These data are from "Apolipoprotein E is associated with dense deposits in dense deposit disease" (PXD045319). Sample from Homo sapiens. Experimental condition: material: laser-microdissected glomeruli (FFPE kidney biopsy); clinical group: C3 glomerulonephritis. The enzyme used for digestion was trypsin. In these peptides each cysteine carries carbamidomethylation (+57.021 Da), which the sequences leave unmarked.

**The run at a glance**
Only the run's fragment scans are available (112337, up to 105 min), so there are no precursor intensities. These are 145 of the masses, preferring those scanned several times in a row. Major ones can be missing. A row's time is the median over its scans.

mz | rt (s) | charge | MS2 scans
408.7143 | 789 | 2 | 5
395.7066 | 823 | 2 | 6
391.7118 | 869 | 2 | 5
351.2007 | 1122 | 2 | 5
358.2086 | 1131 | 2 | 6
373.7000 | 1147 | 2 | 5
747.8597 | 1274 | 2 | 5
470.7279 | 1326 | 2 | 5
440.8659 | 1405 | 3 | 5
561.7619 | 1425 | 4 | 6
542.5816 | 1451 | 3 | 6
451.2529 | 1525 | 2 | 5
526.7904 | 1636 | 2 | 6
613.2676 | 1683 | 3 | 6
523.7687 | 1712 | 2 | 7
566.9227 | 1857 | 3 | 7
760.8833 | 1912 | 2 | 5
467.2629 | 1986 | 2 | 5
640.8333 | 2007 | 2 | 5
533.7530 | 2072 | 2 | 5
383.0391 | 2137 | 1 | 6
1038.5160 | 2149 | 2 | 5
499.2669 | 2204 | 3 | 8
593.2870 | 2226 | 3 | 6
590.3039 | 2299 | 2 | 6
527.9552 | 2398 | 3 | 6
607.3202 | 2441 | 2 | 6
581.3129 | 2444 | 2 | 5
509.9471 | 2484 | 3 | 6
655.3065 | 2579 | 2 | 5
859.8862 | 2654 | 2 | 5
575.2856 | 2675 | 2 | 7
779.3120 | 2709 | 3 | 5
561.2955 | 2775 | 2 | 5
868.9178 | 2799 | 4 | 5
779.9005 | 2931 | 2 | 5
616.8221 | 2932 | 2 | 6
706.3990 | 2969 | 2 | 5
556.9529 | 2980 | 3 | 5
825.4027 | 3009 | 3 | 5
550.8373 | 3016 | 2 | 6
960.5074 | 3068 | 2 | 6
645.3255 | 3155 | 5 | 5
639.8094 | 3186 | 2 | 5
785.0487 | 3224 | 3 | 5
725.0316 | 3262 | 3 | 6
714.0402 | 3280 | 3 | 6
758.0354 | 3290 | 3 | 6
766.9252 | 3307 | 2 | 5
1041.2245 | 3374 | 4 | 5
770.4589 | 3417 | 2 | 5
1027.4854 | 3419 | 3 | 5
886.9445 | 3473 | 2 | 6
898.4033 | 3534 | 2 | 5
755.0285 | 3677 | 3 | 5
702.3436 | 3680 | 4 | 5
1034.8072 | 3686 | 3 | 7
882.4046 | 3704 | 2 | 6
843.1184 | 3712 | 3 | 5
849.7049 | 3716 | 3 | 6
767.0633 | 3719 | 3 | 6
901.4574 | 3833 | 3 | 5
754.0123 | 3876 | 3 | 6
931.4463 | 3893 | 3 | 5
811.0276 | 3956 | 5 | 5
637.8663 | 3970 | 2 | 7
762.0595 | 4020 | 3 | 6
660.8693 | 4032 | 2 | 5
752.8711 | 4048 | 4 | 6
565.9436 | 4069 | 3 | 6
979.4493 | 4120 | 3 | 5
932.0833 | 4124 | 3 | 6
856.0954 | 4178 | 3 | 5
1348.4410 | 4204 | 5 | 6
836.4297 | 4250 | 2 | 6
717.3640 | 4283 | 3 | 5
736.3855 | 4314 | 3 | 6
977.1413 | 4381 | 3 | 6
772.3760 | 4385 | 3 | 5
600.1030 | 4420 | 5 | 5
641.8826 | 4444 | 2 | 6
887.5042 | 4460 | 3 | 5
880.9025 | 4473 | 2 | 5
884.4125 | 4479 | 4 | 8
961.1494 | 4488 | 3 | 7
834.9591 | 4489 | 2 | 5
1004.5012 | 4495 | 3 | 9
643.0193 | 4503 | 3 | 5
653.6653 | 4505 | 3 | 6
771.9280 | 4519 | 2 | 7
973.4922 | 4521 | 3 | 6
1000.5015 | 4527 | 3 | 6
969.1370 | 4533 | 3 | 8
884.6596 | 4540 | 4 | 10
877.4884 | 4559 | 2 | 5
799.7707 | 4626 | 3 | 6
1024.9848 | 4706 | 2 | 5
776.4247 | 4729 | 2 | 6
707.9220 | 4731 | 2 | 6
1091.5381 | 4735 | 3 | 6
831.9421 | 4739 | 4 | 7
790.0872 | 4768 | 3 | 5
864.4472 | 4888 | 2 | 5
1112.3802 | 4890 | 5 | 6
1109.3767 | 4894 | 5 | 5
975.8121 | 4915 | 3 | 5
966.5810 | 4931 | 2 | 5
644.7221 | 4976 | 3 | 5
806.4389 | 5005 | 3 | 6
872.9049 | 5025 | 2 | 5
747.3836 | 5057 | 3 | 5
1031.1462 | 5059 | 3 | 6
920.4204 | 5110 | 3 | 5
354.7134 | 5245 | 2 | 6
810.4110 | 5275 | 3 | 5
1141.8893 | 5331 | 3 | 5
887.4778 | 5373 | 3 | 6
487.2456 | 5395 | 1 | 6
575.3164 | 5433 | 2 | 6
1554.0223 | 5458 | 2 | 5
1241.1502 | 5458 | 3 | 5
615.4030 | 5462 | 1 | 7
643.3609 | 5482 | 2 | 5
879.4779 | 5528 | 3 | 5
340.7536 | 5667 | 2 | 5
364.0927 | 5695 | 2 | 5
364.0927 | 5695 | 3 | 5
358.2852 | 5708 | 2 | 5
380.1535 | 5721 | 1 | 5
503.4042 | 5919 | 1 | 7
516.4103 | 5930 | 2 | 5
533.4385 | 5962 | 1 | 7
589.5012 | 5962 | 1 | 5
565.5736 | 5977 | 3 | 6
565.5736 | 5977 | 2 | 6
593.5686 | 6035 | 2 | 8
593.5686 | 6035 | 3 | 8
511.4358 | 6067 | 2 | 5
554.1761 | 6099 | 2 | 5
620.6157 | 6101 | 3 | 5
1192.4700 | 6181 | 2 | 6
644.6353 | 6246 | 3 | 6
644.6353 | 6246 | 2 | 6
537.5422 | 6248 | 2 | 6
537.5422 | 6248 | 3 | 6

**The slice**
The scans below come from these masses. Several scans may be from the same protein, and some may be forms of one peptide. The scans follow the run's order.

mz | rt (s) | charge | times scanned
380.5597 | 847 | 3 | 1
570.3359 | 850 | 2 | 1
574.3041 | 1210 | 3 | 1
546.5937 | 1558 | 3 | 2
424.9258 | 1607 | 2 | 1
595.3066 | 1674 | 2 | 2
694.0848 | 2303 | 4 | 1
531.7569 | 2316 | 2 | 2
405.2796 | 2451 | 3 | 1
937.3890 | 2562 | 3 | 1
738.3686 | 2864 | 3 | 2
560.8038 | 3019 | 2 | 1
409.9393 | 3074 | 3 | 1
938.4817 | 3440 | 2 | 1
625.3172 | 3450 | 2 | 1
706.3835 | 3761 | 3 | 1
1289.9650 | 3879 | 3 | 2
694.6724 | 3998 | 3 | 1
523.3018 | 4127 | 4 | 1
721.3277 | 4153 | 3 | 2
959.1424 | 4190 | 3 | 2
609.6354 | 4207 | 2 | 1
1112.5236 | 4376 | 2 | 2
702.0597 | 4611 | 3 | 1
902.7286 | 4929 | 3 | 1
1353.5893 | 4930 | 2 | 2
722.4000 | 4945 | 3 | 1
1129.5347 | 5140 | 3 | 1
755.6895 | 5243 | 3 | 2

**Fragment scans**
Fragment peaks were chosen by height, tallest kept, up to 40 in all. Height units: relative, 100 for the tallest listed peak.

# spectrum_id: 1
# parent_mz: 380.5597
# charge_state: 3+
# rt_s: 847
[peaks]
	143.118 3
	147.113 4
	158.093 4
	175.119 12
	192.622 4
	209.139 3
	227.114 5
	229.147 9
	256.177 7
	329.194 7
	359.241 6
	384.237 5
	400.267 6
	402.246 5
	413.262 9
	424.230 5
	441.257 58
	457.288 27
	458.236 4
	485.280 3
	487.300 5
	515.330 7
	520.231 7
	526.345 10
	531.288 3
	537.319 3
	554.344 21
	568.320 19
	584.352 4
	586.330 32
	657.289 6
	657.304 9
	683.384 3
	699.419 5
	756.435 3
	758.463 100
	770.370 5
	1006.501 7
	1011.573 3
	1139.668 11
Annotated peaks:
m/z 147.113: y1
m/z 192.622: b3(2+)
m/z 229.147: y4(2+)
m/z 256.177: b2
m/z 384.237: b3
m/z 400.267: y3
m/z 413.262: a4
m/z 424.230: b4-NH3
m/z 441.257: b4
m/z 457.288: y4
m/z 526.345: a5
m/z 537.319: b5-NH3
m/z 554.344: b5
m/z 568.320: y5-H2O
m/z 586.330: y5
m/z 683.384: b6
m/z 699.419: y6
m/z 756.435: y7
m/z 1139.668: p
Assignment: RVQGLEGPRK
Reliability: 0.99
From: Nestin (NES, P48681)
Probably co-isolated: MHVLHCQGR, charge 3, m/z 379.85; its peaks: y1 175.119, y4 520.231, y5 657.289, y6 770.370, y8 1006.501

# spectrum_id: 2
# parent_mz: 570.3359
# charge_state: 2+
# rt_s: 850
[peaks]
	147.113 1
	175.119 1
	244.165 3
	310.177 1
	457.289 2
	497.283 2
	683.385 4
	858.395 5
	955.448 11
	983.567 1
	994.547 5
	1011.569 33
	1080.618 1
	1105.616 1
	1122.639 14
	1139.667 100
The same neutral mass as scan 1, in a different charge state and at about the same time. The peaks in common include that scan's b6, y1 and y4.
Annotated peaks:
m/z 147.113: y1
m/z 457.289: y4
m/z 497.283: b9(2+)
m/z 683.385: b6
m/z 983.567: y9
m/z 1139.667: p
Assignment: RVQGLEGPRK
Reliability: 0.90
From: Nestin (NES, P48681)

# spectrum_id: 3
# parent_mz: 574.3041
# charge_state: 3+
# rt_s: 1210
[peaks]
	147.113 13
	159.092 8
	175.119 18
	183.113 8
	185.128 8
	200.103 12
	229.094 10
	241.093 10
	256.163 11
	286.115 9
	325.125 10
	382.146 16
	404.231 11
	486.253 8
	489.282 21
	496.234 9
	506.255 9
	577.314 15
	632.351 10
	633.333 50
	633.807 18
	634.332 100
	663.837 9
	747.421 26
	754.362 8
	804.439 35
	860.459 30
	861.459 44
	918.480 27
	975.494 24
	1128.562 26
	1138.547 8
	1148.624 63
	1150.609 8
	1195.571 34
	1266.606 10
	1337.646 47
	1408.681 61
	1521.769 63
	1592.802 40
Annotated peaks:
m/z 175.119: y1
m/z 183.113: b2-NH3
m/z 185.128: AL internal
m/z 200.103: AAG internal
m/z 229.094: NN internal
m/z 256.163: ALA internal
m/z 486.253: DVEK(+14.02) internal
m/z 632.351: y5
m/z 633.807: y11(2+)
m/z 860.459: y7
m/z 975.494: y8
m/z 1138.547: y9
m/z 1195.571: y10
m/z 1266.606: y11
m/z 1337.646: y12
m/z 1408.681: y13
m/z 1521.769: y14
m/z 1592.802: y15
Assignment: KALAAAGYDVEK(+14.02)NNSR
Reliability: 0.85
Competing matches: another sequence or form 0.15
From: Histone H1.4 (H1-4, P10412) (or a close relative)

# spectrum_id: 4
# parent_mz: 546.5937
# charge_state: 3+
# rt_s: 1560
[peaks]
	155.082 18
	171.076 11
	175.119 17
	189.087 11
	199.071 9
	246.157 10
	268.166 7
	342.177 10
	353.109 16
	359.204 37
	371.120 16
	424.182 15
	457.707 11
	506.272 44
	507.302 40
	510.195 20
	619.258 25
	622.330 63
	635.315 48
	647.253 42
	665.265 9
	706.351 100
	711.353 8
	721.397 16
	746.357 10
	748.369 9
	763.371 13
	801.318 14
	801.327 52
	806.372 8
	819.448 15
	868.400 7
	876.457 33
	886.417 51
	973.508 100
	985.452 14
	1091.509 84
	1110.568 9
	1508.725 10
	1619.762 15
Annotated peaks:
m/z 155.082: PG internal
m/z 175.119: y1
m/z 189.087: a2
m/z 199.071: b2-H2O
m/z 268.166: PGI internal
m/z 342.177: y3-NH3
m/z 359.204: y3
m/z 457.707: b9-H2O(2+)
m/z 506.272: y4
m/z 510.195: b5-H2O
m/z 635.315: y5
m/z 647.253: b6-H2O
m/z 665.265: b6
m/z 706.351: y6
m/z 711.353: y13(2+)
m/z 746.357: y14-NH3(2+)
m/z 801.327: b8-H2O
m/z 876.457: y8
m/z 973.508: y9
m/z 985.452: b10-H2O
m/z 1110.568: y10
m/z 1508.725: y14
Assignment: ESSSHHPGIAEFPSR
Reliability: 0.99
From: Fibrinogen alpha chain (FGA, P02671)

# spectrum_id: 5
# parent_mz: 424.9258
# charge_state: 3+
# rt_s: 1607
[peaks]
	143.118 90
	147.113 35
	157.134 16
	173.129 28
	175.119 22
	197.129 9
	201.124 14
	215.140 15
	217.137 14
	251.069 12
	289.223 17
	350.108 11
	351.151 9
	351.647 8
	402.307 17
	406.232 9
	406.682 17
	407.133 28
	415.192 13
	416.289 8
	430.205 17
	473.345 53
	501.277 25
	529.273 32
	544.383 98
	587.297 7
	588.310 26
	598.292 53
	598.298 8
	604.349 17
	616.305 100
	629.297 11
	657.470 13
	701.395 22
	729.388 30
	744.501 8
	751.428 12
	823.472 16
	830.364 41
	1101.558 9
Annotated peaks:
m/z 147.113: y1
m/z 173.129: SL-CO internal
m/z 201.124: SL internal
m/z 289.223: y2
m/z 402.307: y3
m/z 430.205: b4
m/z 473.345: y4
m/z 501.277: a5
m/z 529.273: b5
m/z 544.383: y5
m/z 588.310: a6
m/z 598.292: b6-H2O
m/z 616.305: b6
m/z 657.470: y6
m/z 701.395: a7
m/z 729.388: b7
m/z 744.501: y7
Assignment: ERSGVSLAALK(+14.02)K
Reliability: 0.75
Competing matches: ERSGVSLAALKK(+14.02) 0.15
Localization is not certain.
From: Histone H1.4 (H1-4, P10412) (or a close relative)

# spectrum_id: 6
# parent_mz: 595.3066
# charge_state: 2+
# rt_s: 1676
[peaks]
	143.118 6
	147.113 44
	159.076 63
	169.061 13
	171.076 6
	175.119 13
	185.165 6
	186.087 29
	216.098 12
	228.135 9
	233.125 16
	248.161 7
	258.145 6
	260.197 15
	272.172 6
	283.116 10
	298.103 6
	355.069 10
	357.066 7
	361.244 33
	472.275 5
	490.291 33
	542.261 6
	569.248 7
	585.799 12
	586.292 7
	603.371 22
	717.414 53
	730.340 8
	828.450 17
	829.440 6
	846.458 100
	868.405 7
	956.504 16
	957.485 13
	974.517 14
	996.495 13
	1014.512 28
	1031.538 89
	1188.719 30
Annotated peaks:
m/z 147.113: y1
m/z 159.076: b2
m/z 186.087: GQ internal
m/z 216.098: b3
m/z 228.135: NL internal
m/z 260.197: y2
m/z 361.244: y3
m/z 472.275: y4-H2O
m/z 490.291: y4
m/z 603.371: y5
m/z 717.414: y6
m/z 828.450: y7-H2O
m/z 846.458: y7
m/z 956.504: y8-H2O
m/z 957.485: y8-NH3
m/z 974.517: y8
m/z 1014.512: y9-NH3
m/z 1031.538: y9
Assignment: SAGQENLETLK
Reliability: 0.99
From: Nestin (NES, P48681)

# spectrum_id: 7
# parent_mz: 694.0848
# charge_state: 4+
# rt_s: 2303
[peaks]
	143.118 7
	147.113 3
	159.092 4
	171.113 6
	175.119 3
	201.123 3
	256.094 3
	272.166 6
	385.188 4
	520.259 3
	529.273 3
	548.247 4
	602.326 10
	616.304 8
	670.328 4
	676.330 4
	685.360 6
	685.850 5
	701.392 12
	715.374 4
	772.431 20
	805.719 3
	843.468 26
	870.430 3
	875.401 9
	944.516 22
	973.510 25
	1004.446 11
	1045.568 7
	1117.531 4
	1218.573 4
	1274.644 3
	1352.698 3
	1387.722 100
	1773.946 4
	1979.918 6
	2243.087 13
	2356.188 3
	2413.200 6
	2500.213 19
Annotated peaks:
m/z 175.119: y1
m/z 256.094: b3-H2O
m/z 805.719: b23(3+)
m/z 875.401: b9-H2O
m/z 973.510: y9
m/z 2243.087: y20
m/z 2356.188: y21
m/z 2413.200: y22
m/z 2500.213: y23
Assignment: GSESGIFTNTK(+14.02)ESSSHHPGIAEFPSR
Reliability: 0.30
Competing matches: another sequence or form 0.70
From: Fibrinogen alpha chain (FGA, P02671), if the peptide is right

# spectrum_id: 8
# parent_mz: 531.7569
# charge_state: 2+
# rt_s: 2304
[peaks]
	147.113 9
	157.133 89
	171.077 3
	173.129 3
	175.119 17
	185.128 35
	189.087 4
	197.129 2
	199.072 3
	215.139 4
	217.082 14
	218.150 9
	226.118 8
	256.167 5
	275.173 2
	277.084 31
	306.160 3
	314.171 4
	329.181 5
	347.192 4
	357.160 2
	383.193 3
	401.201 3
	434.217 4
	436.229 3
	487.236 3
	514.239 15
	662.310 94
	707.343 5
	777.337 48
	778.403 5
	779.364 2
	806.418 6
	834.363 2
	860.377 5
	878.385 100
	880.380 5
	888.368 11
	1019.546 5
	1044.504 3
Annotated peaks:
m/z 157.133: a2
m/z 175.119: y1
m/z 185.128: b2
m/z 189.087: TD-CO internal
m/z 197.129: LT-H2O internal
m/z 199.072: TD-H2O internal
m/z 215.139: LT internal
m/z 217.082: TD internal
m/z 226.118: PQ internal
m/z 306.160: y2
m/z 357.160: MPQ internal
m/z 383.193: b4-H2O
m/z 401.201: b4
m/z 434.217: y3
m/z 487.236: y8-H2O(2+)
m/z 662.310: y5
m/z 777.337: y6
m/z 860.377: y7-H2O
m/z 878.385: y7
Assignment: ALTDMPQMR
Reliability: 0.99
From: Fibrinogen alpha chain (FGA, P02671)

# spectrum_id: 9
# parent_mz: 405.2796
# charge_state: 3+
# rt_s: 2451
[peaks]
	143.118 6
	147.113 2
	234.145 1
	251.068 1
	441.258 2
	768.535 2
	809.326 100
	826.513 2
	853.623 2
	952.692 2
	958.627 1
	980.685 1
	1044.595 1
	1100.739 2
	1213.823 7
Annotated peaks:
m/z 147.113: y1
m/z 234.145: y2
m/z 768.535: b7
m/z 952.692: a9
m/z 958.627: y9
m/z 980.685: b9
m/z 1100.739: y10
m/z 1213.823: p
Assignment: IK(+14.02)LGLK(+14.02)SLVSK
Reliability: 0.20
Competing matches: IK(+14.02)LGIK(+14.02)SLVSK 0.20; another sequence or form 0.60
These differ only by I and L, which have the same mass.
From: Histone H1.4 (H1-4, P10412) (or a close relative), if the peptide is right

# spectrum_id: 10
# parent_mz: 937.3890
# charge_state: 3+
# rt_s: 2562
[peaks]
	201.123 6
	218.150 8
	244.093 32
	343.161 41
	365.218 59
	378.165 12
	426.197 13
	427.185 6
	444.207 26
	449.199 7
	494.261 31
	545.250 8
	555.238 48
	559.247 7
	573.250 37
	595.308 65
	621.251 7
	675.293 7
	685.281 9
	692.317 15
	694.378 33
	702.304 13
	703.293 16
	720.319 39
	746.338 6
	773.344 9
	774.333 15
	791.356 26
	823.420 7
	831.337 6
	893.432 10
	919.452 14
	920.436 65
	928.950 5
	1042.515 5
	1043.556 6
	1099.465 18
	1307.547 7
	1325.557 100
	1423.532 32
Annotated peaks:
m/z 201.123: a2
m/z 427.185: b4-H2O
m/z 555.238: b5-H2O
m/z 559.247: y5-H3PO4
m/z 573.250: b5
m/z 685.281: b6-NH3
m/z 702.304: b6
m/z 831.337: b7
m/z 1099.465: y10-H3PO4
m/z 1325.557: y12-H3PO4
m/z 1423.532: y12
Assignment: VESEQEELGSGEIPEGPQEEGEES(+79.97)R
Reliability: 0.80
Competing matches: another sequence or form 0.20
From: Nestin (NES, P48681), if the peptide is right

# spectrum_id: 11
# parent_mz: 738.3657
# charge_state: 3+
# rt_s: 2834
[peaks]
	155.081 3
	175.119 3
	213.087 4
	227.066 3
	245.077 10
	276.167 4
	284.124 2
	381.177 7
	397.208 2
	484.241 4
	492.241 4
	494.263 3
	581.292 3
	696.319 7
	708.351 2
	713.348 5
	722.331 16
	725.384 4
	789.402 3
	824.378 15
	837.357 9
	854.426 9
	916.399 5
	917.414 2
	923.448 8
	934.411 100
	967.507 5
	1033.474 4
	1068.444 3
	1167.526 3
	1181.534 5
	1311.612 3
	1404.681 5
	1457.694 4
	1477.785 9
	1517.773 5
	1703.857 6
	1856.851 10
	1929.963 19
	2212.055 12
Annotated peaks:
m/z 155.081: b2
m/z 175.119: y1
m/z 284.124: b3
m/z 381.177: b4
m/z 696.319: b7
m/z 1404.681: y13
m/z 1517.773: y14
m/z 1703.857: y16
m/z 1929.963: y18
Assignment: GPEPESVIGYSGEDLPSAPRR
Reliability: 0.90
From: a variant or close relative of Neurofascin (NFASC, O94856)

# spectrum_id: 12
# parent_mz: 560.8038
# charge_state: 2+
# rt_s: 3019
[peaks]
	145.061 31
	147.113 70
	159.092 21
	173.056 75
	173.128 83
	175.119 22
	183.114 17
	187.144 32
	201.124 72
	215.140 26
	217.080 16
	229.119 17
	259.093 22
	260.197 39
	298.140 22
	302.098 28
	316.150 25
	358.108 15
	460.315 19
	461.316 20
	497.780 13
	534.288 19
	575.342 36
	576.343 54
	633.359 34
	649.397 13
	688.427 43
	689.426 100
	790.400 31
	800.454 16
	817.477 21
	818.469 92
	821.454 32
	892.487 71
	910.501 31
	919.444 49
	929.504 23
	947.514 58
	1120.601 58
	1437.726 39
Annotated peaks:
m/z 175.119: y1
m/z 201.124: a2
m/z 229.119: b2
m/z 649.397: y5
m/z 821.454: y7
m/z 892.487: y8
m/z 1120.601: p
Assignment: EVAGDTIIFR
Reliability: 0.90
From: Neurofascin (NFASC, O94856)
Probably co-isolated: GDEELDSLIK, charge 2, m/z 559.78; its peaks: y1 147.113, b2 173.056, y2 260.197, b3 302.098, y4 460.315, y5 575.342, y6 688.427

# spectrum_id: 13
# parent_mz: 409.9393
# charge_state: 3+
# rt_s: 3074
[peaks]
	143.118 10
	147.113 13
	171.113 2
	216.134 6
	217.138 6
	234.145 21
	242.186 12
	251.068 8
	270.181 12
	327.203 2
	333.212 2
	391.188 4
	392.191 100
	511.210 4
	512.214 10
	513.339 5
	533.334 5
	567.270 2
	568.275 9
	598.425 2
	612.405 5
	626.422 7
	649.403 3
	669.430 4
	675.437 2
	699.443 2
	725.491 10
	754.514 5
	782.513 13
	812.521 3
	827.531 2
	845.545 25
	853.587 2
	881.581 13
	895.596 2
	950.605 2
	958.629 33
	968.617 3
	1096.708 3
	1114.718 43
Annotated peaks:
m/z 143.118: immonium K(ac)
m/z 147.113: y1
m/z 216.134: y2-H2O
m/z 234.145: y2
m/z 242.186: b2
m/z 333.212: y3
m/z 533.334: y5
m/z 754.514: a7
m/z 782.513: b7
m/z 895.596: b8
m/z 968.617: y9-H2O
m/z 1096.708: y10-H2O
m/z 1114.718: y10
Assignment: IKLGLK(+42.01)SLVSK
Reliability: 0.45
Competing matches: IKLGIK(+42.01)SLVSK 0.45
These differ only by I and L, which have the same mass.
From: Histone H1.4 (H1-4, P10412) (or a close relative)

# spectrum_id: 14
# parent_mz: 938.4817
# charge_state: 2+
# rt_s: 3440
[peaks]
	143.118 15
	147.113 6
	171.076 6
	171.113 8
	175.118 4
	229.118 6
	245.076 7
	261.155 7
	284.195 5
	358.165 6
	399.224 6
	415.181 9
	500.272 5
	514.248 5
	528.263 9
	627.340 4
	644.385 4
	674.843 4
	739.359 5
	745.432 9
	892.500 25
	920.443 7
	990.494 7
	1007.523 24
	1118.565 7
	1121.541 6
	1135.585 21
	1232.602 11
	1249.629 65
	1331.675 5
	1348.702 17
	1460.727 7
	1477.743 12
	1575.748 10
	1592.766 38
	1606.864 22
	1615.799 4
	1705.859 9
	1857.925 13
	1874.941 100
Annotated peaks:
m/z 143.118: a2
m/z 147.113: y1
m/z 171.113: b2
m/z 229.118: ID internal
m/z 245.076: DE internal
m/z 261.155: y2
m/z 284.195: b3
m/z 399.224: b4
m/z 500.272: a5
m/z 528.263: b5
m/z 627.340: b6
m/z 644.385: y5
m/z 674.843: y11(2+)
m/z 745.432: y6
m/z 892.500: y7
m/z 990.494: y8-NH3
m/z 1007.523: y8
m/z 1118.565: y9-NH3
m/z 1135.585: y9
m/z 1249.629: y10
m/z 1331.675: y11-NH3
m/z 1348.702: y11
m/z 1460.727: y12-NH3
m/z 1477.743: y12
m/z 1575.748: y13-NH3
m/z 1592.766: y13
m/z 1615.799: b14
m/z 1705.859: y14
Assignment: GLIDEVNQDFTNRINK
Reliability: 0.99
From: Fibrinogen alpha chain (FGA, P02671)

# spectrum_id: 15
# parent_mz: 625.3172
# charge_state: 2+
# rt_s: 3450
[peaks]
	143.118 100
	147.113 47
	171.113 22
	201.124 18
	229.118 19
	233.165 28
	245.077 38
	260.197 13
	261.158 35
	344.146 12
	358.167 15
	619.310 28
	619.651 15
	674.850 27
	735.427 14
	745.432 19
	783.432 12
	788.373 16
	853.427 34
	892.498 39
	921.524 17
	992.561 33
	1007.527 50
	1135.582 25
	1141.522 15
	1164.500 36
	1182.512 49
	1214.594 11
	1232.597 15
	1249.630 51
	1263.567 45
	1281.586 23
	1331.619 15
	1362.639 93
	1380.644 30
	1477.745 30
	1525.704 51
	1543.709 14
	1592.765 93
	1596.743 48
Relative to scan 14, the neutral mass is about 626.33 Da lighter. The peaks in common include that scan's y1, y2, y6, y7, y8 and y9.
Annotated peaks:
m/z 147.113: y1
m/z 261.158: y2
m/z 745.432: y6
m/z 892.498: y7
m/z 1007.527: y8
m/z 1135.582: y9
m/z 1249.630: p
Assignment: NQDFTNRINK
Reliability: 0.99
From: Fibrinogen alpha chain (FGA, P02671)

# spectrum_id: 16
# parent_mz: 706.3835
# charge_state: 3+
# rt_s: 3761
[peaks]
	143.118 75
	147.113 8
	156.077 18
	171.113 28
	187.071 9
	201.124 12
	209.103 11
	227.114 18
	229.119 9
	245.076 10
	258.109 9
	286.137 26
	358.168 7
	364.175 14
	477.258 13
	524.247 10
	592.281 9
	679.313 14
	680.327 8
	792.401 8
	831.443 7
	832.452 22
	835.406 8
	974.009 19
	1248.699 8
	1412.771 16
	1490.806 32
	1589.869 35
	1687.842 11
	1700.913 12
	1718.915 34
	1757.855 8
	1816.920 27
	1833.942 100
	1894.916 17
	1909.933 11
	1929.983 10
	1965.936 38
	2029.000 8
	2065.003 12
Against scan 14, this peptide measures about 241.18 Da heavier. The peaks in common include that scan's b2 and y1. Shifted by that mass: that scan's y8 to 1248.699 (y10 here), y10 to 1490.806 (y12 here), y11 to 1589.869 (y13 here), y12 to 1718.915 (y14 here), y13 to 1833.942 (y15 here).
Annotated peaks:
m/z 143.118: a2
m/z 147.113: y1
m/z 171.113: b2
m/z 201.124: ID-CO internal
m/z 229.119: ID internal
m/z 245.076: DE internal
m/z 974.009: y16(2+)
m/z 1248.699: y10
m/z 1490.806: y12
m/z 1589.869: y13
m/z 1700.913: y14-H2O
m/z 1718.915: y14
m/z 1816.920: y15-NH3
m/z 1833.942: y15
m/z 1929.983: y16-NH3
Assignment: GLIDEVNQDFTNRINKLK
Reliability: 0.90
From: Fibrinogen alpha chain (FGA, P02671)

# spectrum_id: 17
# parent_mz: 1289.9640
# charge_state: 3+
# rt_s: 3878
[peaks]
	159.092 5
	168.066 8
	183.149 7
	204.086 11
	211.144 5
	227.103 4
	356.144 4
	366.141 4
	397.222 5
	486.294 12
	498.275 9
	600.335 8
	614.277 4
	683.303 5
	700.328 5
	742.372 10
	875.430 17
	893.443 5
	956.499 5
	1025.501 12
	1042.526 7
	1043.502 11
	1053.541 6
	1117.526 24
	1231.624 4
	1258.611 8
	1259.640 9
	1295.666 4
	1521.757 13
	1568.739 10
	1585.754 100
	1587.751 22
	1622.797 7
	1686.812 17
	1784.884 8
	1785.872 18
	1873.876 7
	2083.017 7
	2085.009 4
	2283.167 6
Annotated peaks:
m/z 159.092: immonium W
m/z 183.149: PL-CO internal
m/z 211.144: PL internal
m/z 227.103: PE internal
m/z 356.144: PEE internal
m/z 397.222: PLW internal
m/z 486.294: y4
m/z 498.275: PLWT internal
m/z 600.335: y5
m/z 683.303: b7-NH3
m/z 700.328: b7
m/z 875.430: y8
m/z 1025.501: b10-H2O
m/z 1043.502: b10
m/z 1053.541: y10-CH4SO
m/z 1117.526: y10
m/z 1258.611: b12
m/z 1295.666: y12-CH4SO
m/z 1521.757: y14-CH4SO
m/z 1568.739: b15-NH3
m/z 1585.754: b15
m/z 1622.797: y15-CH4SO
m/z 1686.812: y15
m/z 1784.884: b17
m/z 2083.017: y18
Assignment: SAGQENLETLKSPETQAPLWTPEEINQGAM(+15.99)NPLEK at M+1
Reliability: 0.90
From: Nestin (NES, P48681)

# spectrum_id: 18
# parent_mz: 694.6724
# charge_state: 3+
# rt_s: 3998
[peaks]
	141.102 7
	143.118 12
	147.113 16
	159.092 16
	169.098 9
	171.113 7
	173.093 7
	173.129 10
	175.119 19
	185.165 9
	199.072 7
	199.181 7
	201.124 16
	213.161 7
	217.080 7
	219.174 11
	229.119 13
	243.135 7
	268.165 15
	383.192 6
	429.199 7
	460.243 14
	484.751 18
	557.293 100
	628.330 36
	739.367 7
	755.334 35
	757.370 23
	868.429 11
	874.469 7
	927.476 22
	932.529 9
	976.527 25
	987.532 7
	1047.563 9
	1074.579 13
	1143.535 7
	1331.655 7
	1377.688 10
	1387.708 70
Annotated peaks:
m/z 141.102: PA-CO internal
m/z 143.118: AV-CO internal
m/z 147.113: y1
m/z 159.092: immonium W
m/z 169.098: PA internal
m/z 171.113: AV internal
m/z 173.093: y3-H2O(2+)
m/z 185.165: VL-CO internal
m/z 199.072: SE-H2O internal
m/z 213.161: VL internal
m/z 217.080: SE internal
m/z 243.135: LE internal
m/z 268.165: PAV internal
m/z 383.192: DPAV internal
m/z 429.199: EGLE internal
m/z 460.243: y4
m/z 557.293: y5
m/z 628.330: y6
m/z 739.367: y7-H2O
m/z 755.334: b7
m/z 757.370: y7
m/z 868.429: b8
m/z 927.476: y9
Assignment: EGWDPAVLASEGLEAPPSEK
Reliability: 0.90
From: Nestin (NES, P48681)

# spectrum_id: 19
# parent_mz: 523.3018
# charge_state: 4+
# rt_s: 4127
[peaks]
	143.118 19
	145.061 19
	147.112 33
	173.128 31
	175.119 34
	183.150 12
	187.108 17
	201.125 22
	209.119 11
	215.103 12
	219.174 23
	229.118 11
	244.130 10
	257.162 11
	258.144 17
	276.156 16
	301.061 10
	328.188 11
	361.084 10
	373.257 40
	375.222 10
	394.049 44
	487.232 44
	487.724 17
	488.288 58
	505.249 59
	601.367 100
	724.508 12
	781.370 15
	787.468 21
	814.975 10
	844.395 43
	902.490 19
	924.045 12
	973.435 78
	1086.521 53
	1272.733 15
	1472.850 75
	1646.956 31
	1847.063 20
Annotated peaks:
m/z 145.061: b2
m/z 147.112: y1
m/z 244.130: b3
m/z 258.144: y2-H2O
m/z 276.156: y2
m/z 375.222: y3
m/z 781.370: y7
m/z 814.975: y16-H2O(2+)
m/z 924.045: y18(2+)
m/z 1646.956: y16
m/z 1847.063: y18
Assignment: SGVSLAALK(+14.02)K(+14.02)ALAAAGYDVEK
Reliability: 0.25
Competing matches: another sequence or form 0.75
From: Histone H1.4 (H1-4, P10412) (or a close relative), if the peptide is right

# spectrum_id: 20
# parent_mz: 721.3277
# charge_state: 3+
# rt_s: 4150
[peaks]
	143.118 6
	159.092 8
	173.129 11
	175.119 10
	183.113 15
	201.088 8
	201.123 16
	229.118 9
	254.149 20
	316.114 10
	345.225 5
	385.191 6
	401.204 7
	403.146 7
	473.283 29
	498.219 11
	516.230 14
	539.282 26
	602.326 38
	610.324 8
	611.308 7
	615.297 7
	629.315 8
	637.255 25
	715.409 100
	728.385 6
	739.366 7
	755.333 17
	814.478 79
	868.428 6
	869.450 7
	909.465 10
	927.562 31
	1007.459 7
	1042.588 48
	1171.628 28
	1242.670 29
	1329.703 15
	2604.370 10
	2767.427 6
Relative to scan 18, the neutral mass is about 79.97 Da heavier. Recurring here: scan 18's b7 and b8. Shifted by that mass: that scan's y5 to 637.255, y9 to 1007.459.
Annotated peaks:
m/z 159.092: immonium W
m/z 539.282: y5-H3PO4
m/z 610.324: y6-H3PO4
m/z 637.255: y5
m/z 739.366: y7-H3PO4
m/z 755.333: b7
m/z 868.428: b8
m/z 909.465: y9-H3PO4
m/z 1007.459: y9
Assignment: EGWDPAVLASEGLEAPPS(+79.97)EK
Reliability: 0.80
Competing matches: another sequence or form 0.20
From: Nestin (NES, P48681), if the peptide is right

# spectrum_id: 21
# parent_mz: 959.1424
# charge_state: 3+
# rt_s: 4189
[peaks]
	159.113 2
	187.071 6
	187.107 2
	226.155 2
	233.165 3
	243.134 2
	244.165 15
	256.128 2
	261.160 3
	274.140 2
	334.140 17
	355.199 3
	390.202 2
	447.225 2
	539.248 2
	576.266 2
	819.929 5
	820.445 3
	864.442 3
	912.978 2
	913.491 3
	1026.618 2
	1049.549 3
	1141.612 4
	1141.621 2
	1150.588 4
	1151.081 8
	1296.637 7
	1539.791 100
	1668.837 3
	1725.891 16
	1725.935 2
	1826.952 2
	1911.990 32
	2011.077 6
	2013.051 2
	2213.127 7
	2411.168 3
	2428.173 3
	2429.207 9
Annotated peaks:
m/z 159.113: SV-CO internal
m/z 187.071: b2
m/z 187.107: SV internal
m/z 226.155: y2-H2O
m/z 233.165: FL-CO internal
m/z 243.134: LE internal
m/z 244.165: y2
m/z 256.128: SVS-H2O internal
m/z 261.160: FL internal
m/z 274.140: SVS internal
m/z 334.140: b3
m/z 355.199: y4-NH3
m/z 390.202: EFL internal
m/z 447.225: b4
m/z 576.266: b5
m/z 819.929: y16(2+)
m/z 912.978: y18(2+)
m/z 1026.618: y11
m/z 1049.549: y21(2+)
m/z 1141.621: y12
m/z 1150.588: y23(2+)
m/z 1151.081: y23(2+) isotope
m/z 1539.791: y15
m/z 1725.891: y17
m/z 1911.990: y19
m/z 2011.077: y20
m/z 2213.127: y22
m/z 2411.168: y24-H2O
m/z 2429.207: y24
Assignment: GEFLESDSVSVSVPWDDSLRGAVAGAPK
Reliability: 0.99
From: Nestin (NES, P48681)

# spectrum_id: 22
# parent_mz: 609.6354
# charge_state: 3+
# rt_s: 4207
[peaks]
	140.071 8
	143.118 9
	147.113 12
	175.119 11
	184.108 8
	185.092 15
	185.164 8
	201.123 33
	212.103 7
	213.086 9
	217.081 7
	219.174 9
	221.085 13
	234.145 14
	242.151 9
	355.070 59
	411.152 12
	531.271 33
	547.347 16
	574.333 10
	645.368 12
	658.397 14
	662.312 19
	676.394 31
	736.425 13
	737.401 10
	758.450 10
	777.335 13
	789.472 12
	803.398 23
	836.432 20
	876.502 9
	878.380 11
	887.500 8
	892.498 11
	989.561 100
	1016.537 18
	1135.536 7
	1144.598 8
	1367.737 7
Annotated peaks:
m/z 175.119: y1
m/z 531.271: y4
m/z 662.312: y5
m/z 777.335: y6
m/z 836.432: b7
m/z 878.380: y7
Assignment: VPPEWK(+27.99)ALTDMPQMR
Reliability: 0.25
Competing matches: (+27.99)-VPPEWKALTDMPQMR 0.10; another sequence or form 0.65
Localization is not certain.
From: Fibrinogen alpha chain (FGA, P02671), if the peptide is right

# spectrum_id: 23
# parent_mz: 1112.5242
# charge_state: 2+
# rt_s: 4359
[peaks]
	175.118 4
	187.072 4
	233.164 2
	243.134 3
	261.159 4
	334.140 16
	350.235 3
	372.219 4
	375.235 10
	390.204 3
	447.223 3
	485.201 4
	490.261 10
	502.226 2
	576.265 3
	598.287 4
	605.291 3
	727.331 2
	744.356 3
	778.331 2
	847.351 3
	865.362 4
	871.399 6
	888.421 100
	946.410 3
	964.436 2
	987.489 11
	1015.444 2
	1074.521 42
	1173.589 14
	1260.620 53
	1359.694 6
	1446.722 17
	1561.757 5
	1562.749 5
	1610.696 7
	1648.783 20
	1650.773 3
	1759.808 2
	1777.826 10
Relative to scan 21, this peptide measures about 651.37 Da lighter. Recurring here: that scan's b2, b3, b4 and b5. Moved by the same mass: that scan's y12 to 490.261 (y4 here), y15 to 888.421 (y7 here), y17 to 1074.521 (y9 here), y19 to 1260.620 (y11 here), y20 to 1359.694 (y12 here).
Annotated peaks:
m/z 175.118: y1
m/z 187.072: b2
m/z 233.164: FL-CO internal
m/z 243.134: LE internal
m/z 261.159: FL internal
m/z 334.140: b3
m/z 375.235: y3
m/z 390.204: EFL internal
m/z 447.223: b4
m/z 490.261: y4
m/z 576.265: b5
m/z 605.291: y5
m/z 778.331: b7
m/z 847.351: b8-H2O
m/z 865.362: b8
m/z 871.399: y7-NH3
m/z 888.421: y7
m/z 946.410: b9-H2O
m/z 987.489: y8
m/z 1074.521: y9
m/z 1173.589: y10
m/z 1260.620: y11
m/z 1359.694: y12
m/z 1446.722: y13
m/z 1561.757: y14
m/z 1562.749: y14 isotope
m/z 1648.783: y15
m/z 1759.808: y16-H2O
m/z 1777.826: y16
Assignment: GEFLESDSVSVSVPWDDSLR
Reliability: 0.99
From: Nestin (NES, P48681)

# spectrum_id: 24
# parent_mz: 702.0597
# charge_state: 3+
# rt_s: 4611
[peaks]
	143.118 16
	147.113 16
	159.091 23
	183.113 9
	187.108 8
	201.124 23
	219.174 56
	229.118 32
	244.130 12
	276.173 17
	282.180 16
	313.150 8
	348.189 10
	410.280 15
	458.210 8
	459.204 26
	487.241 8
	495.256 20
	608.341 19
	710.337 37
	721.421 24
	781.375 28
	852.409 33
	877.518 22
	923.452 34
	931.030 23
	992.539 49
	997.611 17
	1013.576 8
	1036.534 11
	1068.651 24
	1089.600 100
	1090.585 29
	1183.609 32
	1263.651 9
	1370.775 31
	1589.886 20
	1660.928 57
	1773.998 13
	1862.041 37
Annotated peaks:
m/z 143.118: immonium K(ac)
m/z 147.113: y1
m/z 244.130: b3
m/z 313.150: b4-H2O
m/z 710.337: y6
m/z 781.375: y7
m/z 852.409: y8
m/z 923.452: y9
m/z 931.030: y18(2+)
m/z 997.611: b10
m/z 1036.534: y10
m/z 1068.651: b11
m/z 1589.886: y15
m/z 1660.928: y16
m/z 1773.998: y17
Assignment: SGVSLAALKK(+42.01)ALAAAGYDVEK
Reliability: 0.70
Competing matches: SGVSLAALK(+42.01)KALAAAGYDVEK 0.20
Localization is not certain.
From: Histone H1.4 (H1-4, P10412) (or a close relative)

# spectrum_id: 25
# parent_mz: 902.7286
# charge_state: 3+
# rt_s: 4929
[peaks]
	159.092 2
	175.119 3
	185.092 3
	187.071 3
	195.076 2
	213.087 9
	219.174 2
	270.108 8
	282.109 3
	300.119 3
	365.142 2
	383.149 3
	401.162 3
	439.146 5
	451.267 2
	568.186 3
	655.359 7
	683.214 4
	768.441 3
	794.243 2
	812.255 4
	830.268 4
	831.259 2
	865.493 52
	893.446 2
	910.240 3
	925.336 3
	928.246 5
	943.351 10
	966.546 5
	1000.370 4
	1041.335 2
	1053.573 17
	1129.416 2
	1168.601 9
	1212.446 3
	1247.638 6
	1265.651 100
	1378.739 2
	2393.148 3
Annotated peaks:
m/z 175.119: y1
m/z 185.092: PD-CO internal
m/z 187.071: GE internal
m/z 213.087: PD internal
m/z 282.109: PDS-H2O internal
m/z 300.119: PDS internal
m/z 451.267: y3
m/z 655.359: y5
m/z 768.441: y6
m/z 830.268: b7-H3PO4
m/z 865.493: y7
m/z 910.240: b7-H2O
m/z 928.246: b7
m/z 943.351: b8-H3PO4
m/z 966.546: y8
m/z 1000.370: b9-H3PO4
m/z 1041.335: b8
m/z 1053.573: y9
m/z 1129.416: b10-H3PO4
m/z 1168.601: y10
m/z 1247.638: y11-H2O
m/z 1265.651: y11
m/z 1378.739: y12
Assignment: EES(+79.97)EEDELGETLPDSTPLGFYLR
Reliability: 0.85
Competing matches: another sequence or form 0.15
From: Nestin (NES, P48681)

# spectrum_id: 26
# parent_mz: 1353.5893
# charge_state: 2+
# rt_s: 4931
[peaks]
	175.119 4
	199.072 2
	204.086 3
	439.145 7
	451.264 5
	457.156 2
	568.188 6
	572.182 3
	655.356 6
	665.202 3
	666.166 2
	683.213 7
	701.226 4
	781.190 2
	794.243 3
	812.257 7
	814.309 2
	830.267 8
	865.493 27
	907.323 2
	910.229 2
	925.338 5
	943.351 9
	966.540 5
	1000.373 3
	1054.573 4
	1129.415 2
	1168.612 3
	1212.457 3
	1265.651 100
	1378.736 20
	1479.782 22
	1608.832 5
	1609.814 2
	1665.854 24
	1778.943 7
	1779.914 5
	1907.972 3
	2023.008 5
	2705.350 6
Same neutral mass as scan 25, in a different charge state and at about the same time. The peaks in common include that scan's y1, y3, y5, y7, y8, y11 and y12.
Annotated peaks:
m/z 175.119: y1
m/z 451.264: y3
m/z 457.156: b4-H3PO4
m/z 655.356: y5
m/z 666.166: b5-H2O
m/z 701.226: b6-H3PO4
m/z 781.190: b6-H2O
m/z 830.267: b7-H3PO4
m/z 865.493: y7
m/z 910.229: b7-H2O
m/z 943.351: b8-H3PO4
m/z 966.540: y8
m/z 1000.373: b9-H3PO4
m/z 1129.415: b10-H3PO4
m/z 1265.651: y11
m/z 1378.736: y12
m/z 1479.782: y13
m/z 1608.832: y14
m/z 1665.854: y15
m/z 1778.943: y16
m/z 1907.972: y17
m/z 2023.008: y18
Assignment: EES(+79.97)EEDELGETLPDSTPLGFYLR
Reliability: 0.95
From: Nestin (NES, P48681)

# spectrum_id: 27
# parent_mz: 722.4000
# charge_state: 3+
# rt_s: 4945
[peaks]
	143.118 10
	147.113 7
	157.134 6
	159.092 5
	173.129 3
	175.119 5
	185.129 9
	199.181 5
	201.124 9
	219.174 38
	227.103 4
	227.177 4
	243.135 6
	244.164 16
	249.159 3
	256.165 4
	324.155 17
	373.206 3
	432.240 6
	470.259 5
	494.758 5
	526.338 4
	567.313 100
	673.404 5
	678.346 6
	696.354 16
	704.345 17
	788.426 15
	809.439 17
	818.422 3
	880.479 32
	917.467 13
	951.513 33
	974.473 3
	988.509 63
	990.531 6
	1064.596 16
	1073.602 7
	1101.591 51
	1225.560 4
Annotated peaks:
m/z 143.118: a2
m/z 147.113: y1
m/z 157.134: AI-CO internal
m/z 185.129: AI internal
m/z 199.181: IL-CO internal
m/z 227.103: EP internal
m/z 227.177: IL internal
m/z 243.135: LE internal
m/z 244.164: y2
m/z 256.165: LAA internal
m/z 324.155: EPP internal
m/z 373.206: y3
m/z 470.259: y4
m/z 494.758: b9(2+)
m/z 526.338: b5
m/z 567.313: y5
m/z 673.404: b6
m/z 678.346: y6-H2O
m/z 696.354: y6
m/z 788.426: b7
m/z 809.439: y7
m/z 880.479: y8
m/z 917.467: b8
m/z 951.513: y9
m/z 988.509: b9
m/z 1064.596: y10
m/z 1073.602: a10
m/z 1101.591: b10
Assignment: GLK(+14.02)NVFDEAILAALEPPEPK
Reliability: 0.65
Competing matches: another sequence or form 0.35
From: Cell division control protein 42 homolog (CDC42, P60953), if the peptide is right

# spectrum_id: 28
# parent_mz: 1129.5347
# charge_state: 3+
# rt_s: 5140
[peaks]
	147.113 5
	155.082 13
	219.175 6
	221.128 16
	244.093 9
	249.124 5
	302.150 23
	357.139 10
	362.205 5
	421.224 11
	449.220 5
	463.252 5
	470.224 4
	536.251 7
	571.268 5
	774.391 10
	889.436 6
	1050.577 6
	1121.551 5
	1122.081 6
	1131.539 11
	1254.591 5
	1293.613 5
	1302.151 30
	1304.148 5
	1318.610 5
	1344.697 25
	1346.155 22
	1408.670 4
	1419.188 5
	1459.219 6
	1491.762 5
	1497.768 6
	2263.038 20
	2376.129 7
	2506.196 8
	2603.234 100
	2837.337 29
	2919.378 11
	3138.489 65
Annotated peaks:
m/z 147.113: y1
m/z 155.082: PG internal
m/z 221.128: a2
m/z 249.124: b2
m/z 302.150: FPG internal
m/z 362.205: y3
m/z 449.220: FPGF internal
m/z 463.252: y4
m/z 536.251: PGFFS internal
m/z 1131.539: y21(2+)
m/z 1293.613: b12-H2O
m/z 2506.196: y23
m/z 2603.234: y24
m/z 2837.337: y26
m/z 3138.489: y29
Assignment: TFPGFFSPMLGEFVSETESRGSESGIFTNTK
Reliability: 0.90
From: Fibrinogen alpha chain (FGA, P02671)

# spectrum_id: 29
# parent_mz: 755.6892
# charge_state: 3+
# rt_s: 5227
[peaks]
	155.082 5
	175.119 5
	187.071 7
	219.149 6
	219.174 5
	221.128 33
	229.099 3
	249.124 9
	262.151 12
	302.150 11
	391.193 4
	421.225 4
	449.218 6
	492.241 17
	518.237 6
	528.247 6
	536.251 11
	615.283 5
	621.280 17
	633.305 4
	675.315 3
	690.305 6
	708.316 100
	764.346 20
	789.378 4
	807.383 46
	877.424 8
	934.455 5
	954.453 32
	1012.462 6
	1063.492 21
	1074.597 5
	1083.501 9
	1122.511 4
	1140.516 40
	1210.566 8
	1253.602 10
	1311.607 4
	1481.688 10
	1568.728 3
Annotated peaks:
m/z 155.082: PG internal
m/z 175.119: y1
m/z 187.071: GE internal
m/z 221.128: a2
m/z 229.099: PM internal
m/z 249.124: b2
m/z 262.151: y2
m/z 302.150: FPG internal
m/z 391.193: y3
m/z 449.218: FPGF internal
m/z 492.241: y4
m/z 528.247: PMLGE internal
m/z 536.251: PGFFS internal
m/z 621.280: y5
m/z 633.305: PGFFSP internal
m/z 675.315: PMLGEF internal
m/z 690.305: y6-H2O
m/z 708.316: y6
m/z 789.378: y7-H2O
m/z 807.383: y7
m/z 954.453: y8
m/z 1012.462: b9
m/z 1083.501: y9
m/z 1122.511: y10-H2O
m/z 1140.516: y10
m/z 1253.602: y11
m/z 1311.607: b12
m/z 1481.688: y13
m/z 1568.728: y14
Assignment: TFPGFFSPMLGEFVSETESR
Reliability: 0.99
From: Fibrinogen alpha chain (FGA, P02671)

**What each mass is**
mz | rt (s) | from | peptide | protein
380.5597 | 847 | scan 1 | RVQGLEGPRK | NES
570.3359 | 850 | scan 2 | RVQGLEGPRK | NES
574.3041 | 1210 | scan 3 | KALAAAGYDVEK(+14.02)NNSR | H1-4 (or a close relative)
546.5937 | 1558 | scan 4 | ESSSHHPGIAEFPSR | FGA
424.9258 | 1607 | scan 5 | ERSGVSLAALK(+14.02)K (site uncertain) | H1-4 (or a close relative)
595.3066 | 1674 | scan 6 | SAGQENLETLK | NES
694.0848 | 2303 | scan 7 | GSESGIFTNTK(+14.02)ESSSHHPGIAEFPSR (only a guess) | FGA, if the peptide is right
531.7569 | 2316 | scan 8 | ALTDMPQMR | FGA
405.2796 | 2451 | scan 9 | IK(+14.02)LGLK(+14.02)SLVSK (only a guess) | H1-4 (or a close relative), if the peptide is right
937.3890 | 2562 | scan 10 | VESEQEELGSGEIPEGPQEEGEES(+79.97)R (uncertain) | NES, if the peptide is right
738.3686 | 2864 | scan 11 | GPEPESVIGYSGEDLPSAPRR | a variant or close relative of NFASC
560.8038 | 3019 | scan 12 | EVAGDTIIFR | NFASC
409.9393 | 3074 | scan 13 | IKLGLK(+42.01)SLVSK (I or L uncertain) | H1-4 (or a close relative)
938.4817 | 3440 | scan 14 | GLIDEVNQDFTNRINK | FGA
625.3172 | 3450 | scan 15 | NQDFTNRINK | FGA
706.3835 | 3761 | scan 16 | GLIDEVNQDFTNRINKLK | FGA
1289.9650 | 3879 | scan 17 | SAGQENLETLKSPETQAPLWTPEEINQGAM(+15.99)NPLEK at M+1 | NES
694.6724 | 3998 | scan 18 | EGWDPAVLASEGLEAPPSEK | NES
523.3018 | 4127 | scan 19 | SGVSLAALK(+14.02)K(+14.02)ALAAAGYDVEK (only a guess) | H1-4 (or a close relative), if the peptide is right
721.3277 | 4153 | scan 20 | EGWDPAVLASEGLEAPPS(+79.97)EK (uncertain) | NES, if the peptide is right
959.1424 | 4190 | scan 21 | GEFLESDSVSVSVPWDDSLRGAVAGAPK | NES
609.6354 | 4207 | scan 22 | VPPEWK(+27.99)ALTDMPQMR (only a guess) | FGA, if the peptide is right
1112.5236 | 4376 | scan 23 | GEFLESDSVSVSVPWDDSLR | NES
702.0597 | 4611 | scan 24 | SGVSLAALKK(+42.01)ALAAAGYDVEK (site uncertain) | H1-4 (or a close relative)
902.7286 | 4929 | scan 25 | EES(+79.97)EEDELGETLPDSTPLGFYLR | NES
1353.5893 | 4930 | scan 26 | EES(+79.97)EEDELGETLPDSTPLGFYLR | NES
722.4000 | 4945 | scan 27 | GLK(+14.02)NVFDEAILAALEPPEPK (uncertain) | CDC42, if the peptide is right
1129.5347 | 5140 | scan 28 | TFPGFFSPMLGEFVSETESRGSESGIFTNTK | FGA
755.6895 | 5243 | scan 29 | TFPGFFSPMLGEFVSETESR | FGA

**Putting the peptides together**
- Scans 1, 2, 6, 17, 18, 21, 23, 25 and 26: 7 peptides of Nestin (NES, P48681). These scans cover residues 831-865, 1133-1142, 1284-1306, 1330-1349 and 1455-1482 of its 1621 residues. Scans 10 and 20 may belong here too.
- Scans 3, 5, 13 and 24: 4 peptides of Histone H1.4 (H1-4, P10412). These scans cover residues 53-90 of its 219 residues. Each could also come from a close relative. Scans 9 and 19 may belong here too.
- Scans 4, 8, 14, 15, 16, 28 and 29: 7 peptides of Fibrinogen alpha chain (FGA, P02671). These scans cover residues 72-89, 250-258 and 528-573 of its 866 residues. Scans 7 and 22 may belong here too.
- Scans 11 and 12: 2 peptides of Neurofascin (NFASC, O94856) or of its close relatives.